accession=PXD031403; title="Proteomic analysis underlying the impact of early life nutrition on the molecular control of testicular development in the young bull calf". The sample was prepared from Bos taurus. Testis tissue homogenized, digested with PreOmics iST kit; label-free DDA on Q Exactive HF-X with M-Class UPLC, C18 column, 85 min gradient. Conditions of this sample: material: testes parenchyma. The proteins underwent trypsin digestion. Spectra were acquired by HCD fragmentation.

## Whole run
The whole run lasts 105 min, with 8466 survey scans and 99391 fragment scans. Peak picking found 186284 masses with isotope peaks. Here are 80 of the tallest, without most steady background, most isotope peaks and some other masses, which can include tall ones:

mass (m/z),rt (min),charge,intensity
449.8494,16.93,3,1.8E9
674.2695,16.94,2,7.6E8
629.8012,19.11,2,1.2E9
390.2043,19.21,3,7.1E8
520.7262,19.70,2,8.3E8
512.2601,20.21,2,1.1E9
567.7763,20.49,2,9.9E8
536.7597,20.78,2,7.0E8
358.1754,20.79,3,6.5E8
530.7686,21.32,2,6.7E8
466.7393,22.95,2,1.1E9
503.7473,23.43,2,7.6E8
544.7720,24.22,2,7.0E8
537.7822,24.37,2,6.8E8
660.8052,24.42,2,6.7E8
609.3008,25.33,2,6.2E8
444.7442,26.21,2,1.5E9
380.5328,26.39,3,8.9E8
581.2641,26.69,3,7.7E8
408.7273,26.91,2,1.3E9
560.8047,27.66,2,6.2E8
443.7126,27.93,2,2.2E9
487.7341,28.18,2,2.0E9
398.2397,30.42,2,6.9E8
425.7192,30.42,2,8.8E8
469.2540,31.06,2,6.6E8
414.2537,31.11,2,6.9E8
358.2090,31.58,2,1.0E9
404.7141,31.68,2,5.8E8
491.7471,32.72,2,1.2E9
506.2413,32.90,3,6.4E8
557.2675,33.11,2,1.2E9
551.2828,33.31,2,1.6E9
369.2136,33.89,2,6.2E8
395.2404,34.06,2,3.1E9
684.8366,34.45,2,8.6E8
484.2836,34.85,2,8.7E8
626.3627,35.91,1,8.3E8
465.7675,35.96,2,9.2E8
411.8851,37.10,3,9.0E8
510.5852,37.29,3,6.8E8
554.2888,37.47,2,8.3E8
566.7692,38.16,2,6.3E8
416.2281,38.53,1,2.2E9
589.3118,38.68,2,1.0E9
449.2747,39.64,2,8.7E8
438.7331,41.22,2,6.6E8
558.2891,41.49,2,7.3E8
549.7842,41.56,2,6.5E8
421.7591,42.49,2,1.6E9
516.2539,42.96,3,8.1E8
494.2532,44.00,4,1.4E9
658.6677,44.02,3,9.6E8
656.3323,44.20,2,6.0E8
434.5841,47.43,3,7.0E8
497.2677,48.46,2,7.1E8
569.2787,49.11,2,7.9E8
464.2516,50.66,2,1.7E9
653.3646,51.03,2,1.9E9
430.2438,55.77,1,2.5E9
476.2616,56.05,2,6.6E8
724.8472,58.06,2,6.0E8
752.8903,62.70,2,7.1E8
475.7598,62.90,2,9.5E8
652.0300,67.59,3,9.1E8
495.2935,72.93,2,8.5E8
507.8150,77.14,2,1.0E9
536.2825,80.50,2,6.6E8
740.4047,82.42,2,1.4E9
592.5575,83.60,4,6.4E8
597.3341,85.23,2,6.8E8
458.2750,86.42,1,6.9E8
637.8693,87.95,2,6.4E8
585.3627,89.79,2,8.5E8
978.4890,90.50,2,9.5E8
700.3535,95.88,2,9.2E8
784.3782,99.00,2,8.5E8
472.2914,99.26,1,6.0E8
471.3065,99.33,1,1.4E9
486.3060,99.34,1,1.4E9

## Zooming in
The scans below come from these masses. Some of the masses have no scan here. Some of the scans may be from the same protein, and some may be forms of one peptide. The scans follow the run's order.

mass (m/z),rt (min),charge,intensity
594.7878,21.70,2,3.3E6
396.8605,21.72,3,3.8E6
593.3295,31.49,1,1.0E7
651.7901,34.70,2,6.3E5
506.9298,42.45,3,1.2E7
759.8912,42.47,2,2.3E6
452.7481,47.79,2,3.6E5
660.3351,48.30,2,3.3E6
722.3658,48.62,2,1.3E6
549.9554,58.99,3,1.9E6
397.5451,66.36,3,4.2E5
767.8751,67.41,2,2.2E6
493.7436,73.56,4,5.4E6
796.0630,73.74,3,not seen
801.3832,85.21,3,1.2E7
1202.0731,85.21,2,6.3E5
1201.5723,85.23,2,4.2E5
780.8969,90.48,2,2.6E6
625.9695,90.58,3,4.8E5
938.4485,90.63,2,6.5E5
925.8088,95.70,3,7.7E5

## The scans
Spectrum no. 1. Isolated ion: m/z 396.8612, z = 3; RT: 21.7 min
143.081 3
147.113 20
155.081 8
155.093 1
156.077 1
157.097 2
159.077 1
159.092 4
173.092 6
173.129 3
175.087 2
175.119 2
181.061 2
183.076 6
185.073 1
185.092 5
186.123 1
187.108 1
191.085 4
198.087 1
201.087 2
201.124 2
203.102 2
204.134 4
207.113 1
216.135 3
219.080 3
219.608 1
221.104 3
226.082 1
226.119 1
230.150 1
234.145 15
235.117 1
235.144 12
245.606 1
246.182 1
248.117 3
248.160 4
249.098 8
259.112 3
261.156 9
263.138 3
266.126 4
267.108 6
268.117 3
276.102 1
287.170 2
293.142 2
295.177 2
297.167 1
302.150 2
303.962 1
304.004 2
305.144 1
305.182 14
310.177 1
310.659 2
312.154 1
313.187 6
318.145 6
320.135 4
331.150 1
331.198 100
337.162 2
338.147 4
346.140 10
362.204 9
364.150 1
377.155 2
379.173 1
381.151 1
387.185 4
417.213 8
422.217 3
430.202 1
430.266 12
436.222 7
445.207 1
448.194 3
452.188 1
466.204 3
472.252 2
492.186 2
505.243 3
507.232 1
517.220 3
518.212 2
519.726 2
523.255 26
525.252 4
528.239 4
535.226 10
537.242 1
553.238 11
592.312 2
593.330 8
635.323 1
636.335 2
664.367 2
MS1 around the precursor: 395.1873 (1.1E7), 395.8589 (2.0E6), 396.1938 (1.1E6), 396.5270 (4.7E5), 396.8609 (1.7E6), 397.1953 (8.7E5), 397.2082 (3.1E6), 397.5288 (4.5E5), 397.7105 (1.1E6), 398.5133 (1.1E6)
Peptide call: EHAQSLSMGTK
Conf.: very high
Also possible: n/a
Matched peaks:
y1	147.113
y2	248.160
y3	305.182
y4	436.222
y5	523.255
y6	636.335
b2	267.108
b3	338.147
b4	466.204
b5	553.238
y2-H2O	230.150
y3-H2O	287.170
y5-H2O	505.243
y8-H2O++	417.213
b2-H2O	249.098
b3-H2O	320.135
b4-H2O	448.194
b5-H2O	535.226
b5-H2O++	268.117
SMG internal	276.102
HAQ internal	337.162

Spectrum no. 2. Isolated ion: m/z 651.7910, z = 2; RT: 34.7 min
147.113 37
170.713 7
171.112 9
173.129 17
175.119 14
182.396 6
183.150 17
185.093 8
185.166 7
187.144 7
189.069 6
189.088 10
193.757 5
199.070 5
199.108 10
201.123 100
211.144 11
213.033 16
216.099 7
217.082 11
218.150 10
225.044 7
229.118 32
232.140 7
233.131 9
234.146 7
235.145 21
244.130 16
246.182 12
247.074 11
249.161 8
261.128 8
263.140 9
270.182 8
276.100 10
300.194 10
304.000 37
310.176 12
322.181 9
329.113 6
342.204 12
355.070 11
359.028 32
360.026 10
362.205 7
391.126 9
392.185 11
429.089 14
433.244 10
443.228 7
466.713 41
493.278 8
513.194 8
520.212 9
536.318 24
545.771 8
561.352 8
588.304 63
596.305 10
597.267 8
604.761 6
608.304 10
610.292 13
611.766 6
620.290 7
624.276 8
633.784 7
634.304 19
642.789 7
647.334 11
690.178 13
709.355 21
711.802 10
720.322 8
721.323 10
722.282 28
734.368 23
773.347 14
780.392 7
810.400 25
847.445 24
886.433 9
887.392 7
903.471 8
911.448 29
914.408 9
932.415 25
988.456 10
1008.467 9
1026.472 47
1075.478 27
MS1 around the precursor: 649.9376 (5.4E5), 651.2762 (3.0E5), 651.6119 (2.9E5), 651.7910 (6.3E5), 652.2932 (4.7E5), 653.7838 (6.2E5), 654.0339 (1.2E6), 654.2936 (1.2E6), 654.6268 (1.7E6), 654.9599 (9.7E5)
Peptide call: SGMDTTTDFQAK at M+1
Conf.: very high
Also possible: n/a
Matched peaks:
y1	147.113
y2	218.150
y4	493.278
y5	608.304
y6	709.355
y7	810.400
y8	911.448
y9	1026.472
b3	276.100
b4	391.126
y2-NH3	201.123
y9-H2O	1008.467

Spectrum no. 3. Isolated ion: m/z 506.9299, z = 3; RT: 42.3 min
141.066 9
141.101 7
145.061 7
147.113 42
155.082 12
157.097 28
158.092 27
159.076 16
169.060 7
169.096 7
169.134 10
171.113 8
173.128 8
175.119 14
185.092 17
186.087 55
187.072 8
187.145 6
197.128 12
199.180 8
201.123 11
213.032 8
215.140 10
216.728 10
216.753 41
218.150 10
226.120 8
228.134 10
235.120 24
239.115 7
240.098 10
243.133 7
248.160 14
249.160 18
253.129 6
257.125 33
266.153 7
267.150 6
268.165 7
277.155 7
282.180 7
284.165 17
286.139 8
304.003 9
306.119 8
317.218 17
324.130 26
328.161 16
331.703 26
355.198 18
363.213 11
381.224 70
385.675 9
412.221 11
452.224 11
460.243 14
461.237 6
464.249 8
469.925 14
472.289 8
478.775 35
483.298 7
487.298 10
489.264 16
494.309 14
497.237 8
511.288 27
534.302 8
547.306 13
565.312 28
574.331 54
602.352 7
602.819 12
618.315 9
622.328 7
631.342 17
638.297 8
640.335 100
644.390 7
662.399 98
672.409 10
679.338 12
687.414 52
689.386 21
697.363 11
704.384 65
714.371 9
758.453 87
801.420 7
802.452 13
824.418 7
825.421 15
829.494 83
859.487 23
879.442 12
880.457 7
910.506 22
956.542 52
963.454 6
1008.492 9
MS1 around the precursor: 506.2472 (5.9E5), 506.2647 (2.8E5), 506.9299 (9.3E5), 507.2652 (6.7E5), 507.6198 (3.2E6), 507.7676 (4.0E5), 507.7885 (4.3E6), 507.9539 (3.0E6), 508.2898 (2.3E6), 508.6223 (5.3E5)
Peptide call: SPVAGVEGC[+57.0215]PALPHK
Conf.: very high
Also possible: n/a
Matched peaks:
y1	147.113
y3	381.224
y4	494.309
y6	662.399
y6++	331.703
y8	879.442
y9	1008.492
y12++	618.315
b2	185.092
b3	284.165
b4	355.198
b5	412.221
b6	511.288
b7	640.335
y3-H2O	363.213
b3-H2O	266.153
b7-H2O	622.328
b8-H2O	679.338
a2	157.097
VAG internal	228.134
PVA internal	268.165
PAL internal	282.180
GVE internal	286.139
Likely co-fragmented peptide: NAAALSQALR [z=2] - y1 175.119, b2 186.087, b3 257.125, b4 328.161, y4 487.298, y5 574.331, y6 687.414, y7 758.453, y8 829.494

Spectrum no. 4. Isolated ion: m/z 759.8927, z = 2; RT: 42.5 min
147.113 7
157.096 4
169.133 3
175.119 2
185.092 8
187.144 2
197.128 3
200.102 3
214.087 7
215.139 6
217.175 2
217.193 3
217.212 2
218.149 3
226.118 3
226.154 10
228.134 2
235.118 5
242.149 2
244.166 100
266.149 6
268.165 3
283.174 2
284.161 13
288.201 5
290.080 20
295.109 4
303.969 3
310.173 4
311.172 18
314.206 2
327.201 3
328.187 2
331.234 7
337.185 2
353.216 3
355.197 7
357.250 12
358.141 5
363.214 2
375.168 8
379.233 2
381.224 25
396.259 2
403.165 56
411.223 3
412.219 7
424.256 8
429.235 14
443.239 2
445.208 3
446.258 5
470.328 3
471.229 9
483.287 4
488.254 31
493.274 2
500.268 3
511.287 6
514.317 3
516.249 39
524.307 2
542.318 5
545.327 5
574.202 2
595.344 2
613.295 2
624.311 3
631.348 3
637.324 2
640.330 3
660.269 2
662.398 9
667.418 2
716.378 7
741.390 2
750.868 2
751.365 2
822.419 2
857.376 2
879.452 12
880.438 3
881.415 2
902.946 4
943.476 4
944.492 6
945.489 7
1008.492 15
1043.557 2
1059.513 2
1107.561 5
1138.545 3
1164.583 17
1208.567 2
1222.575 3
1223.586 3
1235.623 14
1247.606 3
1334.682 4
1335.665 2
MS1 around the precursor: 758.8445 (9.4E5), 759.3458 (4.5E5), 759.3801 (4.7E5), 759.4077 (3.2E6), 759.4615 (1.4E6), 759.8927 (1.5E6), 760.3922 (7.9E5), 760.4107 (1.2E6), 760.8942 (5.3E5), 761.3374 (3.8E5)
The same neutral mass as scan 3, at another charge and at about the same time. The peaks in common include that scan's b5, b6, b7, y1, y3, y6, y8 and y9.
Peptide call: SPVAGVEGC[+57.0215]PALPHK
Conf.: moderate
Also possible: SPVAGVEGC[+57.0215]PALHPK (very low)
Matched peaks, taking the likeliest candidate:
y1	147.113
y3	381.224
y6	662.398
y8	879.452
y9	1008.492
y10	1107.561
y11	1164.583
y13	1334.682
y14++	716.378
b2	185.092
b3	284.161
b4	355.197
b5	412.219
b6	511.287
b7	640.330
b9	857.376
b12	1138.545
y3-H2O	363.214
b3-H2O	266.149
b4-H2O	337.185
b6-H2O	493.274
a2	157.096
a4	327.201
VAG internal	228.134
PVA internal	268.165
PALP internal	379.233
PVAGV internal	424.256

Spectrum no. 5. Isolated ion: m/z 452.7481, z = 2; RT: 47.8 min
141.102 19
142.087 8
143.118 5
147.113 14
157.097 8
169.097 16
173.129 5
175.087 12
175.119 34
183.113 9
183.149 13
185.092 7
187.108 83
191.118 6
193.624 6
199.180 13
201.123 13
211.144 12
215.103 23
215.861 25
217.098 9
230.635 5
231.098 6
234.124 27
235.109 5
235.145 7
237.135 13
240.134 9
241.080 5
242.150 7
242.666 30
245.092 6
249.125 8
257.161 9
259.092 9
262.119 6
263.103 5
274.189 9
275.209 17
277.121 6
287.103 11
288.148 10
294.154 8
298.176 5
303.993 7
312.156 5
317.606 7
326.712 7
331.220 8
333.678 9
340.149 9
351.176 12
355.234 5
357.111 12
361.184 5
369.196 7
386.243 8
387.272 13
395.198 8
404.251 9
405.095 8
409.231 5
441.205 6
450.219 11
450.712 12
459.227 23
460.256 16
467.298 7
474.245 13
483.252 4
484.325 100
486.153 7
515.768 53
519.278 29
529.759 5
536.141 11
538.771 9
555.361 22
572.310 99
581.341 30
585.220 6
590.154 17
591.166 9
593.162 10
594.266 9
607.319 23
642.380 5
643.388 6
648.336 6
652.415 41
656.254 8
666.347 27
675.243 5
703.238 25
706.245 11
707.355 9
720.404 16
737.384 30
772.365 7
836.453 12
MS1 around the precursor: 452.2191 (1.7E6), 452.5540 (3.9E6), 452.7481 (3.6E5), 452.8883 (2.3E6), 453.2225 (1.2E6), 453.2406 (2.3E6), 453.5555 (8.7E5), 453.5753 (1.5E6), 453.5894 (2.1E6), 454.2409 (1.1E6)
Peptide call: SPLFVGER
Conf.: high
Also possible: n/a
Matched peaks:
y1	175.119
y3	361.184
y4	460.256
y5	607.319
y6	720.404
y7++	409.231
b2	185.092
b3	298.176
a2	157.097

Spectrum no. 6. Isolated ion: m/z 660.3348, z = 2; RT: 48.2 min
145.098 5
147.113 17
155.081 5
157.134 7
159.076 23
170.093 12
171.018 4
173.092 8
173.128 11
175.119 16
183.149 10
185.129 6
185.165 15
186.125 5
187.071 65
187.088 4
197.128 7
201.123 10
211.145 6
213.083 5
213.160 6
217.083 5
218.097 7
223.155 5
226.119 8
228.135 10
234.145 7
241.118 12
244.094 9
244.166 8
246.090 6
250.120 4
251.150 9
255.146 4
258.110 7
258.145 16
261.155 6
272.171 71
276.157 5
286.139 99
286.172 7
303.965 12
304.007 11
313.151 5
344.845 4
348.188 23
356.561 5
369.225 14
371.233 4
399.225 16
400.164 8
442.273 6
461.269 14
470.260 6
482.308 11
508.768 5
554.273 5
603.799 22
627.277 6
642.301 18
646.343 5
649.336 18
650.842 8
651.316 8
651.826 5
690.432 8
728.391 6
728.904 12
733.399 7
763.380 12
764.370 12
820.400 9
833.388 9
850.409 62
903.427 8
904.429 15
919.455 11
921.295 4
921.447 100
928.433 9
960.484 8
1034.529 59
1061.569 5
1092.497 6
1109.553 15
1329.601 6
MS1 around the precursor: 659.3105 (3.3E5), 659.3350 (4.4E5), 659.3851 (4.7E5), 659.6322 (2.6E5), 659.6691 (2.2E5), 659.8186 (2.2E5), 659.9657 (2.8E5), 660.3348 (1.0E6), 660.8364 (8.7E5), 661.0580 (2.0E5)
Peptide call: DAVIASNGMLSNK
Conf.: very high
Also possible: n/a
Matched peaks:
y1	147.113
y2	261.155
y3	348.188
y4	461.269
y6	649.336
y7	763.380
y8	850.409
y9	921.447
y10	1034.529
b2	187.071
b3	286.139
b4	399.225
b5	470.260
y8-NH3	833.388
y9-H2O	903.427
y9-NH3	904.429
y10-H2O++	508.768
a2	159.076
a3	258.145
precursor-NH3++	651.826
IA-CO internal	157.134
LS-CO internal	173.128
IA internal	185.129
VI-CO internal	185.165
LS internal	201.123
VI internal	213.160

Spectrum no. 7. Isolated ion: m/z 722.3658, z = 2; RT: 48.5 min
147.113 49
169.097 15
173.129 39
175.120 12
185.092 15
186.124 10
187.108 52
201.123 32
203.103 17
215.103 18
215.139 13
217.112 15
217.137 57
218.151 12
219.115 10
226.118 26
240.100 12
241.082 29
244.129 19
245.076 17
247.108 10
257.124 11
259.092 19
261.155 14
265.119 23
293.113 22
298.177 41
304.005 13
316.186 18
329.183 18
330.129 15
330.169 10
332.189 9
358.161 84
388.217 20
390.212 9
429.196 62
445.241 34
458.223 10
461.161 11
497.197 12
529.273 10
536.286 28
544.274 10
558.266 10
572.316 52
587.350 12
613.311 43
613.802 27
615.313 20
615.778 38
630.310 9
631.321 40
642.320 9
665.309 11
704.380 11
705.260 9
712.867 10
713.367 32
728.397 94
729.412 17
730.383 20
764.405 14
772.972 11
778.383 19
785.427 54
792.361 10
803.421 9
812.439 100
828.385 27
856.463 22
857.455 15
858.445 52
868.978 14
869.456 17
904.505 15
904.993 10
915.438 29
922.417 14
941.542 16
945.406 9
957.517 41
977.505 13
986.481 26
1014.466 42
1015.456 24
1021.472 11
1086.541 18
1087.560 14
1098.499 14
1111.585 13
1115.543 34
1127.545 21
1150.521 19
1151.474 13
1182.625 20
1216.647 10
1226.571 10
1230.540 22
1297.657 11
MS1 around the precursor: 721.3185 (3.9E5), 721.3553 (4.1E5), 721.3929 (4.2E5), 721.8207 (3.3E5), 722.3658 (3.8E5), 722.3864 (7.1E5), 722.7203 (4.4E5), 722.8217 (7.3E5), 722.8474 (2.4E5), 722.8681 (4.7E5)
Peptide call: SLQQEGAVWGPSGK
Conf.: very high
Also possible: n/a
Matched peaks:
y1	147.113
y4	388.217
y5	445.241
y6	631.321
y7	730.383
y9	858.445
y11	1115.543
b2	201.123
b3	329.183
y2-H2O	186.124
y2-NH3	187.108
y6-H2O	613.311
y12-NH3	1226.571
a2	173.129
precursor-H2O++	713.367

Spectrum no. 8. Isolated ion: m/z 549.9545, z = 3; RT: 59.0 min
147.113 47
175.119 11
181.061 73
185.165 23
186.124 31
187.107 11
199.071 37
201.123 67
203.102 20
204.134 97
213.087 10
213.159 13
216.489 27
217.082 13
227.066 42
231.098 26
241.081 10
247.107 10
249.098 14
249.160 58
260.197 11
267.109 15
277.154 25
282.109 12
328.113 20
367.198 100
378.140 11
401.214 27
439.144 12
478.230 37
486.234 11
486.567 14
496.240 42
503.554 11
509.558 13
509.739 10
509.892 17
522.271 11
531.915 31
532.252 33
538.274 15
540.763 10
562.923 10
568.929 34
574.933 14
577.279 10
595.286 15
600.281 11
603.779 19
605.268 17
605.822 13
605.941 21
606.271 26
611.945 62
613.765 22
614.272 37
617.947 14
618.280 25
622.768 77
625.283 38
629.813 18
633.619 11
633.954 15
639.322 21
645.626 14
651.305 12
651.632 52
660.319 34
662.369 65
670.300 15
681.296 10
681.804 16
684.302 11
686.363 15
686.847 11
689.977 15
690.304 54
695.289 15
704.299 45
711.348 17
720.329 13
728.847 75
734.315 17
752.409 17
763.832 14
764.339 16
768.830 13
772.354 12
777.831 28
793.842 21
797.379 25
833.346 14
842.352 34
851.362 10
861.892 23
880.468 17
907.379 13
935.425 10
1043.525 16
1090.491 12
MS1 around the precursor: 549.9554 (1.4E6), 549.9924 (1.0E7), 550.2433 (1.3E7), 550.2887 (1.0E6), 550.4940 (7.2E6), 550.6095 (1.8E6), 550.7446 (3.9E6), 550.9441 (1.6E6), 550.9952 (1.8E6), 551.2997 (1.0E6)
Peptide call: LYLSQYQLTHPER
Conf.: high
Also possible: n/a
Matched peaks:
y1	175.119
y3	401.214
y4	538.274
y5	639.322
y6	752.409
y7	880.468
y8	1043.525
y8++	522.271
y10++	629.813
y11++	686.363
b2	277.154
b12-NH3++	728.847
a2	249.160
Likely co-fragmented peptide: EDTEEHHLRDYFEEYGK [z=4] - y1 147.113, y2 204.134, y3 367.198, y4 496.240, y5 625.283, y6 772.354

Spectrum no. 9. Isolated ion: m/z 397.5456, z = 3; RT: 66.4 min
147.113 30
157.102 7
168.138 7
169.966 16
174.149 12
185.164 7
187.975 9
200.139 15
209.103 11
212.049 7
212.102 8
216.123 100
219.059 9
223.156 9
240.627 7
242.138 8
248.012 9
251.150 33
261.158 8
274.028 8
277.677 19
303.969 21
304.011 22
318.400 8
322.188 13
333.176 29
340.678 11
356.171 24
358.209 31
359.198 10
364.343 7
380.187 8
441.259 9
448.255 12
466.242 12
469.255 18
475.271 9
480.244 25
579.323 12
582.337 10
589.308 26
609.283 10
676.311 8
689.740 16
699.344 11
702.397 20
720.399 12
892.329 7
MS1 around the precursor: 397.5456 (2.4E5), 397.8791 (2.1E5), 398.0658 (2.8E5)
Peptide call: FAHLLEFGEK
Conf.: very high
Also possible: n/a
Matched peaks:
y1	147.113
y3	333.176
y4	480.244
y4++	240.627
y5	609.283
b3	356.171
b4	469.255
b5	582.337
a4	441.259
AHL internal	322.188

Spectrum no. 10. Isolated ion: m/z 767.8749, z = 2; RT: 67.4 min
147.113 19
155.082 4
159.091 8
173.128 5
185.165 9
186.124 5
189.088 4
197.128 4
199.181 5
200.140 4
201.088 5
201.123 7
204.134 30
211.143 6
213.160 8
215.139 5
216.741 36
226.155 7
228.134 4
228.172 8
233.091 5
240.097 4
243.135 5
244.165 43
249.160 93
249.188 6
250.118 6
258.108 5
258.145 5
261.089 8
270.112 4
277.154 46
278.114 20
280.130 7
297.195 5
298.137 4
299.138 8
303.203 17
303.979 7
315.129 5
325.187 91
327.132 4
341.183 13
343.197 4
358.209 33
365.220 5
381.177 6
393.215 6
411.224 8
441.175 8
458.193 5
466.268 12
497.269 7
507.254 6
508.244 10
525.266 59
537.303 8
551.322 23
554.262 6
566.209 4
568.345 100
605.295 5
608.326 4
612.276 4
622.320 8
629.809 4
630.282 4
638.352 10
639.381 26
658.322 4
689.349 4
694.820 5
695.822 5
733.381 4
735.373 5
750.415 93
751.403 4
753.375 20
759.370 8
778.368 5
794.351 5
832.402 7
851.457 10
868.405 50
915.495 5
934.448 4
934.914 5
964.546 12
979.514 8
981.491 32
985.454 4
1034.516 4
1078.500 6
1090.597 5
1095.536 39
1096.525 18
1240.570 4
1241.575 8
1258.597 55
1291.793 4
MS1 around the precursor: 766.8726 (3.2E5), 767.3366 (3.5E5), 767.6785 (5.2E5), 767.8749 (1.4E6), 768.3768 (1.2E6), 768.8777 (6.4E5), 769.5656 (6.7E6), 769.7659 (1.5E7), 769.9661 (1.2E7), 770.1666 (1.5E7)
Peptide call: LYYNLDDTAYVGK
Conf.: very high
Also possible: n/a
Matched peaks:
y1	147.113
y2	204.134
y3	303.203
y4	466.268
y5	537.303
y6	638.352
y7	753.375
y8	868.405
y9	981.491
y10	1095.536
y11	1258.597
b2	277.154
b4	554.262
y2-H2O	186.124
y7-H2O	735.373
y10-NH3	1078.500
y11-NH3	1241.575
a2	249.160
YYN internal	441.175

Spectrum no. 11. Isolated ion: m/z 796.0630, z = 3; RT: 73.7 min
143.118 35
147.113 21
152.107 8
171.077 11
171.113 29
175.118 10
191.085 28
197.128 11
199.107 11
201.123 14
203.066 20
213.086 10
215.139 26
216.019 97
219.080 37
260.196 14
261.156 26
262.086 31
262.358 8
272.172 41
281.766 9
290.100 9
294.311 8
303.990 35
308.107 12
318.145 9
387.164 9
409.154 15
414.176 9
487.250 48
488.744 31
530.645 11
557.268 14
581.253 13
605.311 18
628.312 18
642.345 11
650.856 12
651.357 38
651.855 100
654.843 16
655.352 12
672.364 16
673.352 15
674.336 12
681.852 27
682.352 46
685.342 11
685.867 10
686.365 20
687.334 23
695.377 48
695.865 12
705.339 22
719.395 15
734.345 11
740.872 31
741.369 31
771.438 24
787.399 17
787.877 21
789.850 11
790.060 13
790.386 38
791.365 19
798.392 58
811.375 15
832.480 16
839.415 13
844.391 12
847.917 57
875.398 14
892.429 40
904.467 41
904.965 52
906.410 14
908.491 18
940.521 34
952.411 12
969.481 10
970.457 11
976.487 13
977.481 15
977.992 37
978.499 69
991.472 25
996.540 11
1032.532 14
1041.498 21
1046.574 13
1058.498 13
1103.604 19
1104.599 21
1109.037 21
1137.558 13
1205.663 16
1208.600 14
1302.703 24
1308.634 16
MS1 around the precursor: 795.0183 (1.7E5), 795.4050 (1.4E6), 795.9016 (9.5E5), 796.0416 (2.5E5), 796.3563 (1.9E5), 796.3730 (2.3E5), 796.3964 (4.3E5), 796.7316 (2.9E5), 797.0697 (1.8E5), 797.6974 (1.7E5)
Peptide call: GITC[+57.0215]FLVDGDTEGLHVGKPENK
Conf.: very high
Also possible: n/a
Matched peaks:
y1	147.113
y2	261.156
y4	487.250
y6	672.364
y7	771.438
y8	908.491
y12++	654.843
y14++	740.872
y15++	798.392
y16++	847.917
y17++	904.467
y18++	977.992
b2	171.113
y6-NH3	655.352
y16-NH3++	839.415
y18-NH3++	969.481
b4-H2O	414.176
b6-H2O	674.336
a2	143.118
precursor-H2O+++	790.060
precursor-NH3+++	790.386
TC[+57.0215]F internal	409.154
y14++ iso1	741.369
y17++ iso1	904.965
y18++ iso1	978.499

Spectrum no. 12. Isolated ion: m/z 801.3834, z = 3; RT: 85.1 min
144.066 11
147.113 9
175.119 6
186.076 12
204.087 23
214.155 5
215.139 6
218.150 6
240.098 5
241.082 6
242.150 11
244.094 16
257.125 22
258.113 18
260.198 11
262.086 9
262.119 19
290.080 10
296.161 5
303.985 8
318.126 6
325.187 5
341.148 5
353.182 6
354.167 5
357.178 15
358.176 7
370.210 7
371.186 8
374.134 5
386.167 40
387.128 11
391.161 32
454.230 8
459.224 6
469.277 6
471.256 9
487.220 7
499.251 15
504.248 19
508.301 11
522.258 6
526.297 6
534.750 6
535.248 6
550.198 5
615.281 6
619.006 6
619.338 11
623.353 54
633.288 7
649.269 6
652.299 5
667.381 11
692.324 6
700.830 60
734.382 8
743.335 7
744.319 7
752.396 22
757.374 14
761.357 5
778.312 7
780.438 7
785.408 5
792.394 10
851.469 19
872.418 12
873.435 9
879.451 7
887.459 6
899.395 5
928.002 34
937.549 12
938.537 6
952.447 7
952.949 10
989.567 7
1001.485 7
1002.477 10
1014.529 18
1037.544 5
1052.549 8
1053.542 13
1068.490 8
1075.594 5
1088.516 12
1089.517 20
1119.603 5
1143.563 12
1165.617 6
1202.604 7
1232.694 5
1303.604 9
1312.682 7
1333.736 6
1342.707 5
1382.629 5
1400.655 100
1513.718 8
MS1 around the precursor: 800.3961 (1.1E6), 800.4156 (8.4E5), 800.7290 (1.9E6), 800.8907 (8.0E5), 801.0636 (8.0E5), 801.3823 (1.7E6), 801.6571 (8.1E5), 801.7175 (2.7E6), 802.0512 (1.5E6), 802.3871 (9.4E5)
Peptide call: GAQEIFNELPC[+57.0215]EYVEPHELK
Conf.: very high
Also possible: n/a
Matched peaks:
y1	147.113
y2	260.198
y4	526.297
y5	623.353
y6	752.396
y7	851.469
y8	1014.529
y9	1143.563
y10	1303.604
y10++	652.299
y11	1400.655
y11++	700.830
y12	1513.718
y12++	757.374
y15++	952.447
b3	257.125
b4	386.167
b5	499.251
b9	1002.477
y6-H2O	734.382
y11-H2O	1382.629
y11-NH3++	692.324
b3-NH3	240.098
b7-NH3	743.335
a5	471.256
NE internal	244.094
C[+57.0215]E-CO internal	262.086
FN internal	262.119
C[+57.0215]E internal	290.080
NEL internal	357.178
FNE internal	391.161
NELP internal	454.230
EIFN internal	504.248
PC[+57.0215]EY internal	550.198
PC[+57.0215]EYV internal	649.269
PC[+57.0215]EYVE internal	778.312
y15++ iso1	952.949

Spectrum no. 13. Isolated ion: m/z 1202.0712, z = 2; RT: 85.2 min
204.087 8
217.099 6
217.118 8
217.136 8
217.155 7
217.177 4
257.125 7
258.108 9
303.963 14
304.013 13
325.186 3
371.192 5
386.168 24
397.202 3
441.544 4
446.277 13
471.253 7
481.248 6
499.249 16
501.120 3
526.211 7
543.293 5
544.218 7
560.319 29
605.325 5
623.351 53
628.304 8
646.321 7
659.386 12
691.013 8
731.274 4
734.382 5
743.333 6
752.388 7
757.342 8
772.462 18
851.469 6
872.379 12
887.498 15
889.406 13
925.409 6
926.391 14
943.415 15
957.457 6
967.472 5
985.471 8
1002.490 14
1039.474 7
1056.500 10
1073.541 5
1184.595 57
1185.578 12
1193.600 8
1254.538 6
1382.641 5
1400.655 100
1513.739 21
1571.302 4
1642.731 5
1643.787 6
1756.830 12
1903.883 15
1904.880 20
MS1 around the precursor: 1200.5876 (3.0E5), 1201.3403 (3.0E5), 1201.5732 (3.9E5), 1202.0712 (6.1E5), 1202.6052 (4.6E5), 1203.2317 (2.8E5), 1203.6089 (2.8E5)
Peptide call: GAQEIFNELPC[+57.0215]EYVEPHELK at M+1
Conf.: high
Also possible: n/a
Matched peaks:
y5	623.351
y6	752.388
y7	851.469
y11	1400.655
y12	1513.739
y14	1756.830
y15	1903.883
b3	257.125
b4	386.168
b5	499.249
b6	646.321
b8	889.406
b9	1002.490
y6-H2O	734.382
y11-H2O	1382.641
b6-H2O	628.304
b7-NH3	743.333
b8-NH3	872.379
b9-NH3	985.471
a5	471.253
QE internal	258.108
QEI internal	371.192
y15 iso1	1904.880

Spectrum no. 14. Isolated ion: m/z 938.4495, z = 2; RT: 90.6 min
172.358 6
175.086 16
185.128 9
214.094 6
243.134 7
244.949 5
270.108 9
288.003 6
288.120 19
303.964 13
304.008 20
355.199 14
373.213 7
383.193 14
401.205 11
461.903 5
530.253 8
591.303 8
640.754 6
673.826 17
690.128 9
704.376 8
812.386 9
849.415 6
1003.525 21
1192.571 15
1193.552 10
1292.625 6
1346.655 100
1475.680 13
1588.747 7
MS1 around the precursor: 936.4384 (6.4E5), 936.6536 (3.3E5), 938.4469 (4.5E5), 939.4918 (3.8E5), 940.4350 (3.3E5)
Peptide call: ESALEPMN[+0.9840]GEIIDDTLK
Conf.: high
Also possible: n/a
Matched peaks:
y5	591.303
y6	704.376
y9	1003.525
y12	1346.655
y12++	673.826
y13	1475.680
y14	1588.747
b3	288.120
b4	401.205
b5	530.253
b3-H2O	270.108
b4-H2O	383.193
AL internal	185.128
LE internal	243.134

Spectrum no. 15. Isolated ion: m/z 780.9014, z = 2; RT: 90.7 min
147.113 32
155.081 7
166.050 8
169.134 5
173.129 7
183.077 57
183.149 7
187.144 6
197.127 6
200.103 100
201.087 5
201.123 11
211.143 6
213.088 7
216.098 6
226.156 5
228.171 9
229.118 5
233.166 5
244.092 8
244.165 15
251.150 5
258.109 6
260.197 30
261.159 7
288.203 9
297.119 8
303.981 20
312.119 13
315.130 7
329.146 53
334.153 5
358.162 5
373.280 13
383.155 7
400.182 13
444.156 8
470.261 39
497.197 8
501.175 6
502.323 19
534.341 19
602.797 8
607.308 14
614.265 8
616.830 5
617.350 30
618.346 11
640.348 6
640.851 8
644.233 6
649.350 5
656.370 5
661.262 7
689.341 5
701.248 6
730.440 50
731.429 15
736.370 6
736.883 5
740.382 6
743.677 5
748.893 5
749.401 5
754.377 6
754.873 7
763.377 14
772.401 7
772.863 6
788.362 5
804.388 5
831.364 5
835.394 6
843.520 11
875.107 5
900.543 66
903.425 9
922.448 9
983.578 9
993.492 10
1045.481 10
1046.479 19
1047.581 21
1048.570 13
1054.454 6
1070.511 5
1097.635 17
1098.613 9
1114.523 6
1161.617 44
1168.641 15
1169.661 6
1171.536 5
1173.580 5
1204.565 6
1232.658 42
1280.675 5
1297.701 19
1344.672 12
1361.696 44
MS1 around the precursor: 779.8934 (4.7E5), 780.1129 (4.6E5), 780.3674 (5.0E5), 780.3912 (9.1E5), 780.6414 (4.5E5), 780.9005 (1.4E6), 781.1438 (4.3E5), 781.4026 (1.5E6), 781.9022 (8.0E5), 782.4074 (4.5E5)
Peptide call: AQEANM[+15.9949]GLLDEILK
Conf.: very high
Also possible: n/a
Matched peaks:
y1	147.113
y2	260.197
y3	373.280
y4	502.323
y5	617.350
y6	730.440
y7	843.520
y8	900.543
y9	1047.581
y10	1161.617
y11	1232.658
y11++	616.830
y12	1361.696
b2	200.103
b3	329.146
b4	400.182
b6	661.262
b8	831.364
y9-CH4SO	983.578
y12-CH4SO	1297.701
y12-NH3	1344.672
y13-H2O++	736.370
b2-NH3	183.077
b3-NH3	312.119
b4-NH3	383.155
b5-NH3	497.197
b6-NH3	644.233
b7-NH3	701.248
EA internal	201.087
LD-CO internal	201.123
LD internal	229.118
QE internal	258.109
EAN-H2O internal	297.119
EAN internal	315.130
LDE internal	358.162

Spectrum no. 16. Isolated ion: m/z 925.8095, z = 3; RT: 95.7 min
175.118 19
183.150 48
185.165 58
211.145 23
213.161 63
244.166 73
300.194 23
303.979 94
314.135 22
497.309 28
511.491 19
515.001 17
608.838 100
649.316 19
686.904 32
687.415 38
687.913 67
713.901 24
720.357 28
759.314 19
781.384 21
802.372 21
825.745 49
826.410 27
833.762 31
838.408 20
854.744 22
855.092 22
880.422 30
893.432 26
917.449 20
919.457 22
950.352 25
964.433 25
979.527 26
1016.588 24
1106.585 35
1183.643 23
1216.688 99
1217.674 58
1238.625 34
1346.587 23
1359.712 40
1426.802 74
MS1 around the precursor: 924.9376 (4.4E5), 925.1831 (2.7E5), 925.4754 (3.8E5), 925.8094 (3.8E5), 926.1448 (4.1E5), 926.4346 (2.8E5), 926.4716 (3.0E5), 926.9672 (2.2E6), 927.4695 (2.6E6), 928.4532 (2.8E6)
Peptide call: VLSPESLSC[+57.0215]M[+15.9949]EVPIPLSDGHLPGVPK at M+1
Conf.: low
Also possible: VLSP[+15.9949]ESLSC[+57.0215]MEVPIPLSDGHLPGVPK at M+1 (very low)
Matched peaks, taking the likeliest candidate:
y2	244.166
y5	497.309
y12	1216.688
y12++	608.838
y14	1426.802
y14++	713.901
y23+++	825.745
b2	213.161
b3	300.194
a2	185.165
precursor-H2O+++	919.457
SPE internal	314.135

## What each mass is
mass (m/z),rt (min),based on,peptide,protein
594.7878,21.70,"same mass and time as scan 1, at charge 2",EHAQSLSMGTK,AASS
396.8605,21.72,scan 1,EHAQSLSMGTK,AASS
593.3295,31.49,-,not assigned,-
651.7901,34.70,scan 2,SGMDTTTDFQAK at M+1,NUP153
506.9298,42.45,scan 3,SPVAGVEGC[+57.0215]PALPHK,AASS
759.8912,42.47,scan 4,SPVAGVEGC[+57.0215]PALPHK (uncertain),"AASS, if the peptide is right"
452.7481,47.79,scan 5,SPLFVGER,JCAD
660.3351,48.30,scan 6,DAVIASNGMLSNK,AASS
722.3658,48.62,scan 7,SLQQEGAVWGPSGK,JCAD
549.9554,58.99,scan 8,LYLSQYQLTHPER,GMPPA
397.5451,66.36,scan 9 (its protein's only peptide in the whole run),FAHLLEFGEK,BRF1 (rests on one peptide)
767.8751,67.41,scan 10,LYYNLDDTAYVGK,DBT
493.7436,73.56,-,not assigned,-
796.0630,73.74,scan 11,GITC[+57.0215]FLVDGDTEGLHVGKPENK,ACADSB
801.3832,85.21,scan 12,GAQEIFNELPC[+57.0215]EYVEPHELK,AASS
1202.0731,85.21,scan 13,GAQEIFNELPC[+57.0215]EYVEPHELK at M+1,AASS
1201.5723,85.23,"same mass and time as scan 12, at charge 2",GAQEIFNELPC[+57.0215]EYVEPHELK,AASS
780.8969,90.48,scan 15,AQEANM[+15.9949]GLLDEILK,AASS
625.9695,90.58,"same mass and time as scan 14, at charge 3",ESALEPMN[+0.9840]GEIIDDTLK,FAM169A
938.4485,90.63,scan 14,ESALEPMN[+0.9840]GEIIDDTLK,FAM169A
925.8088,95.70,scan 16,VLSPESLSC[+57.0215]M[+15.9949]EVPIPLSDGHLPGVPK at M+1 (only a guess),"JCAD, if the peptide is right"

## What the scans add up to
- Scans 1, 3, 6, 12, 13 and 15: 5 peptides of Alpha-aminoadipic semialdehyde synthase, mitochondrial (AASS, A8E657). These scans cover residues 115-128, 230-249, 334-348, 446-458 and 470-480 of its 926 residues. Scan 4 may belong here too.
- Scans 5 and 7: 2 peptides of Junctional cadherin 5-associated protein (JCAD, A2VE02). These scans cover residues 462-475 and 1116-1123 of its 1305 residues. Scan 16 may belong here too.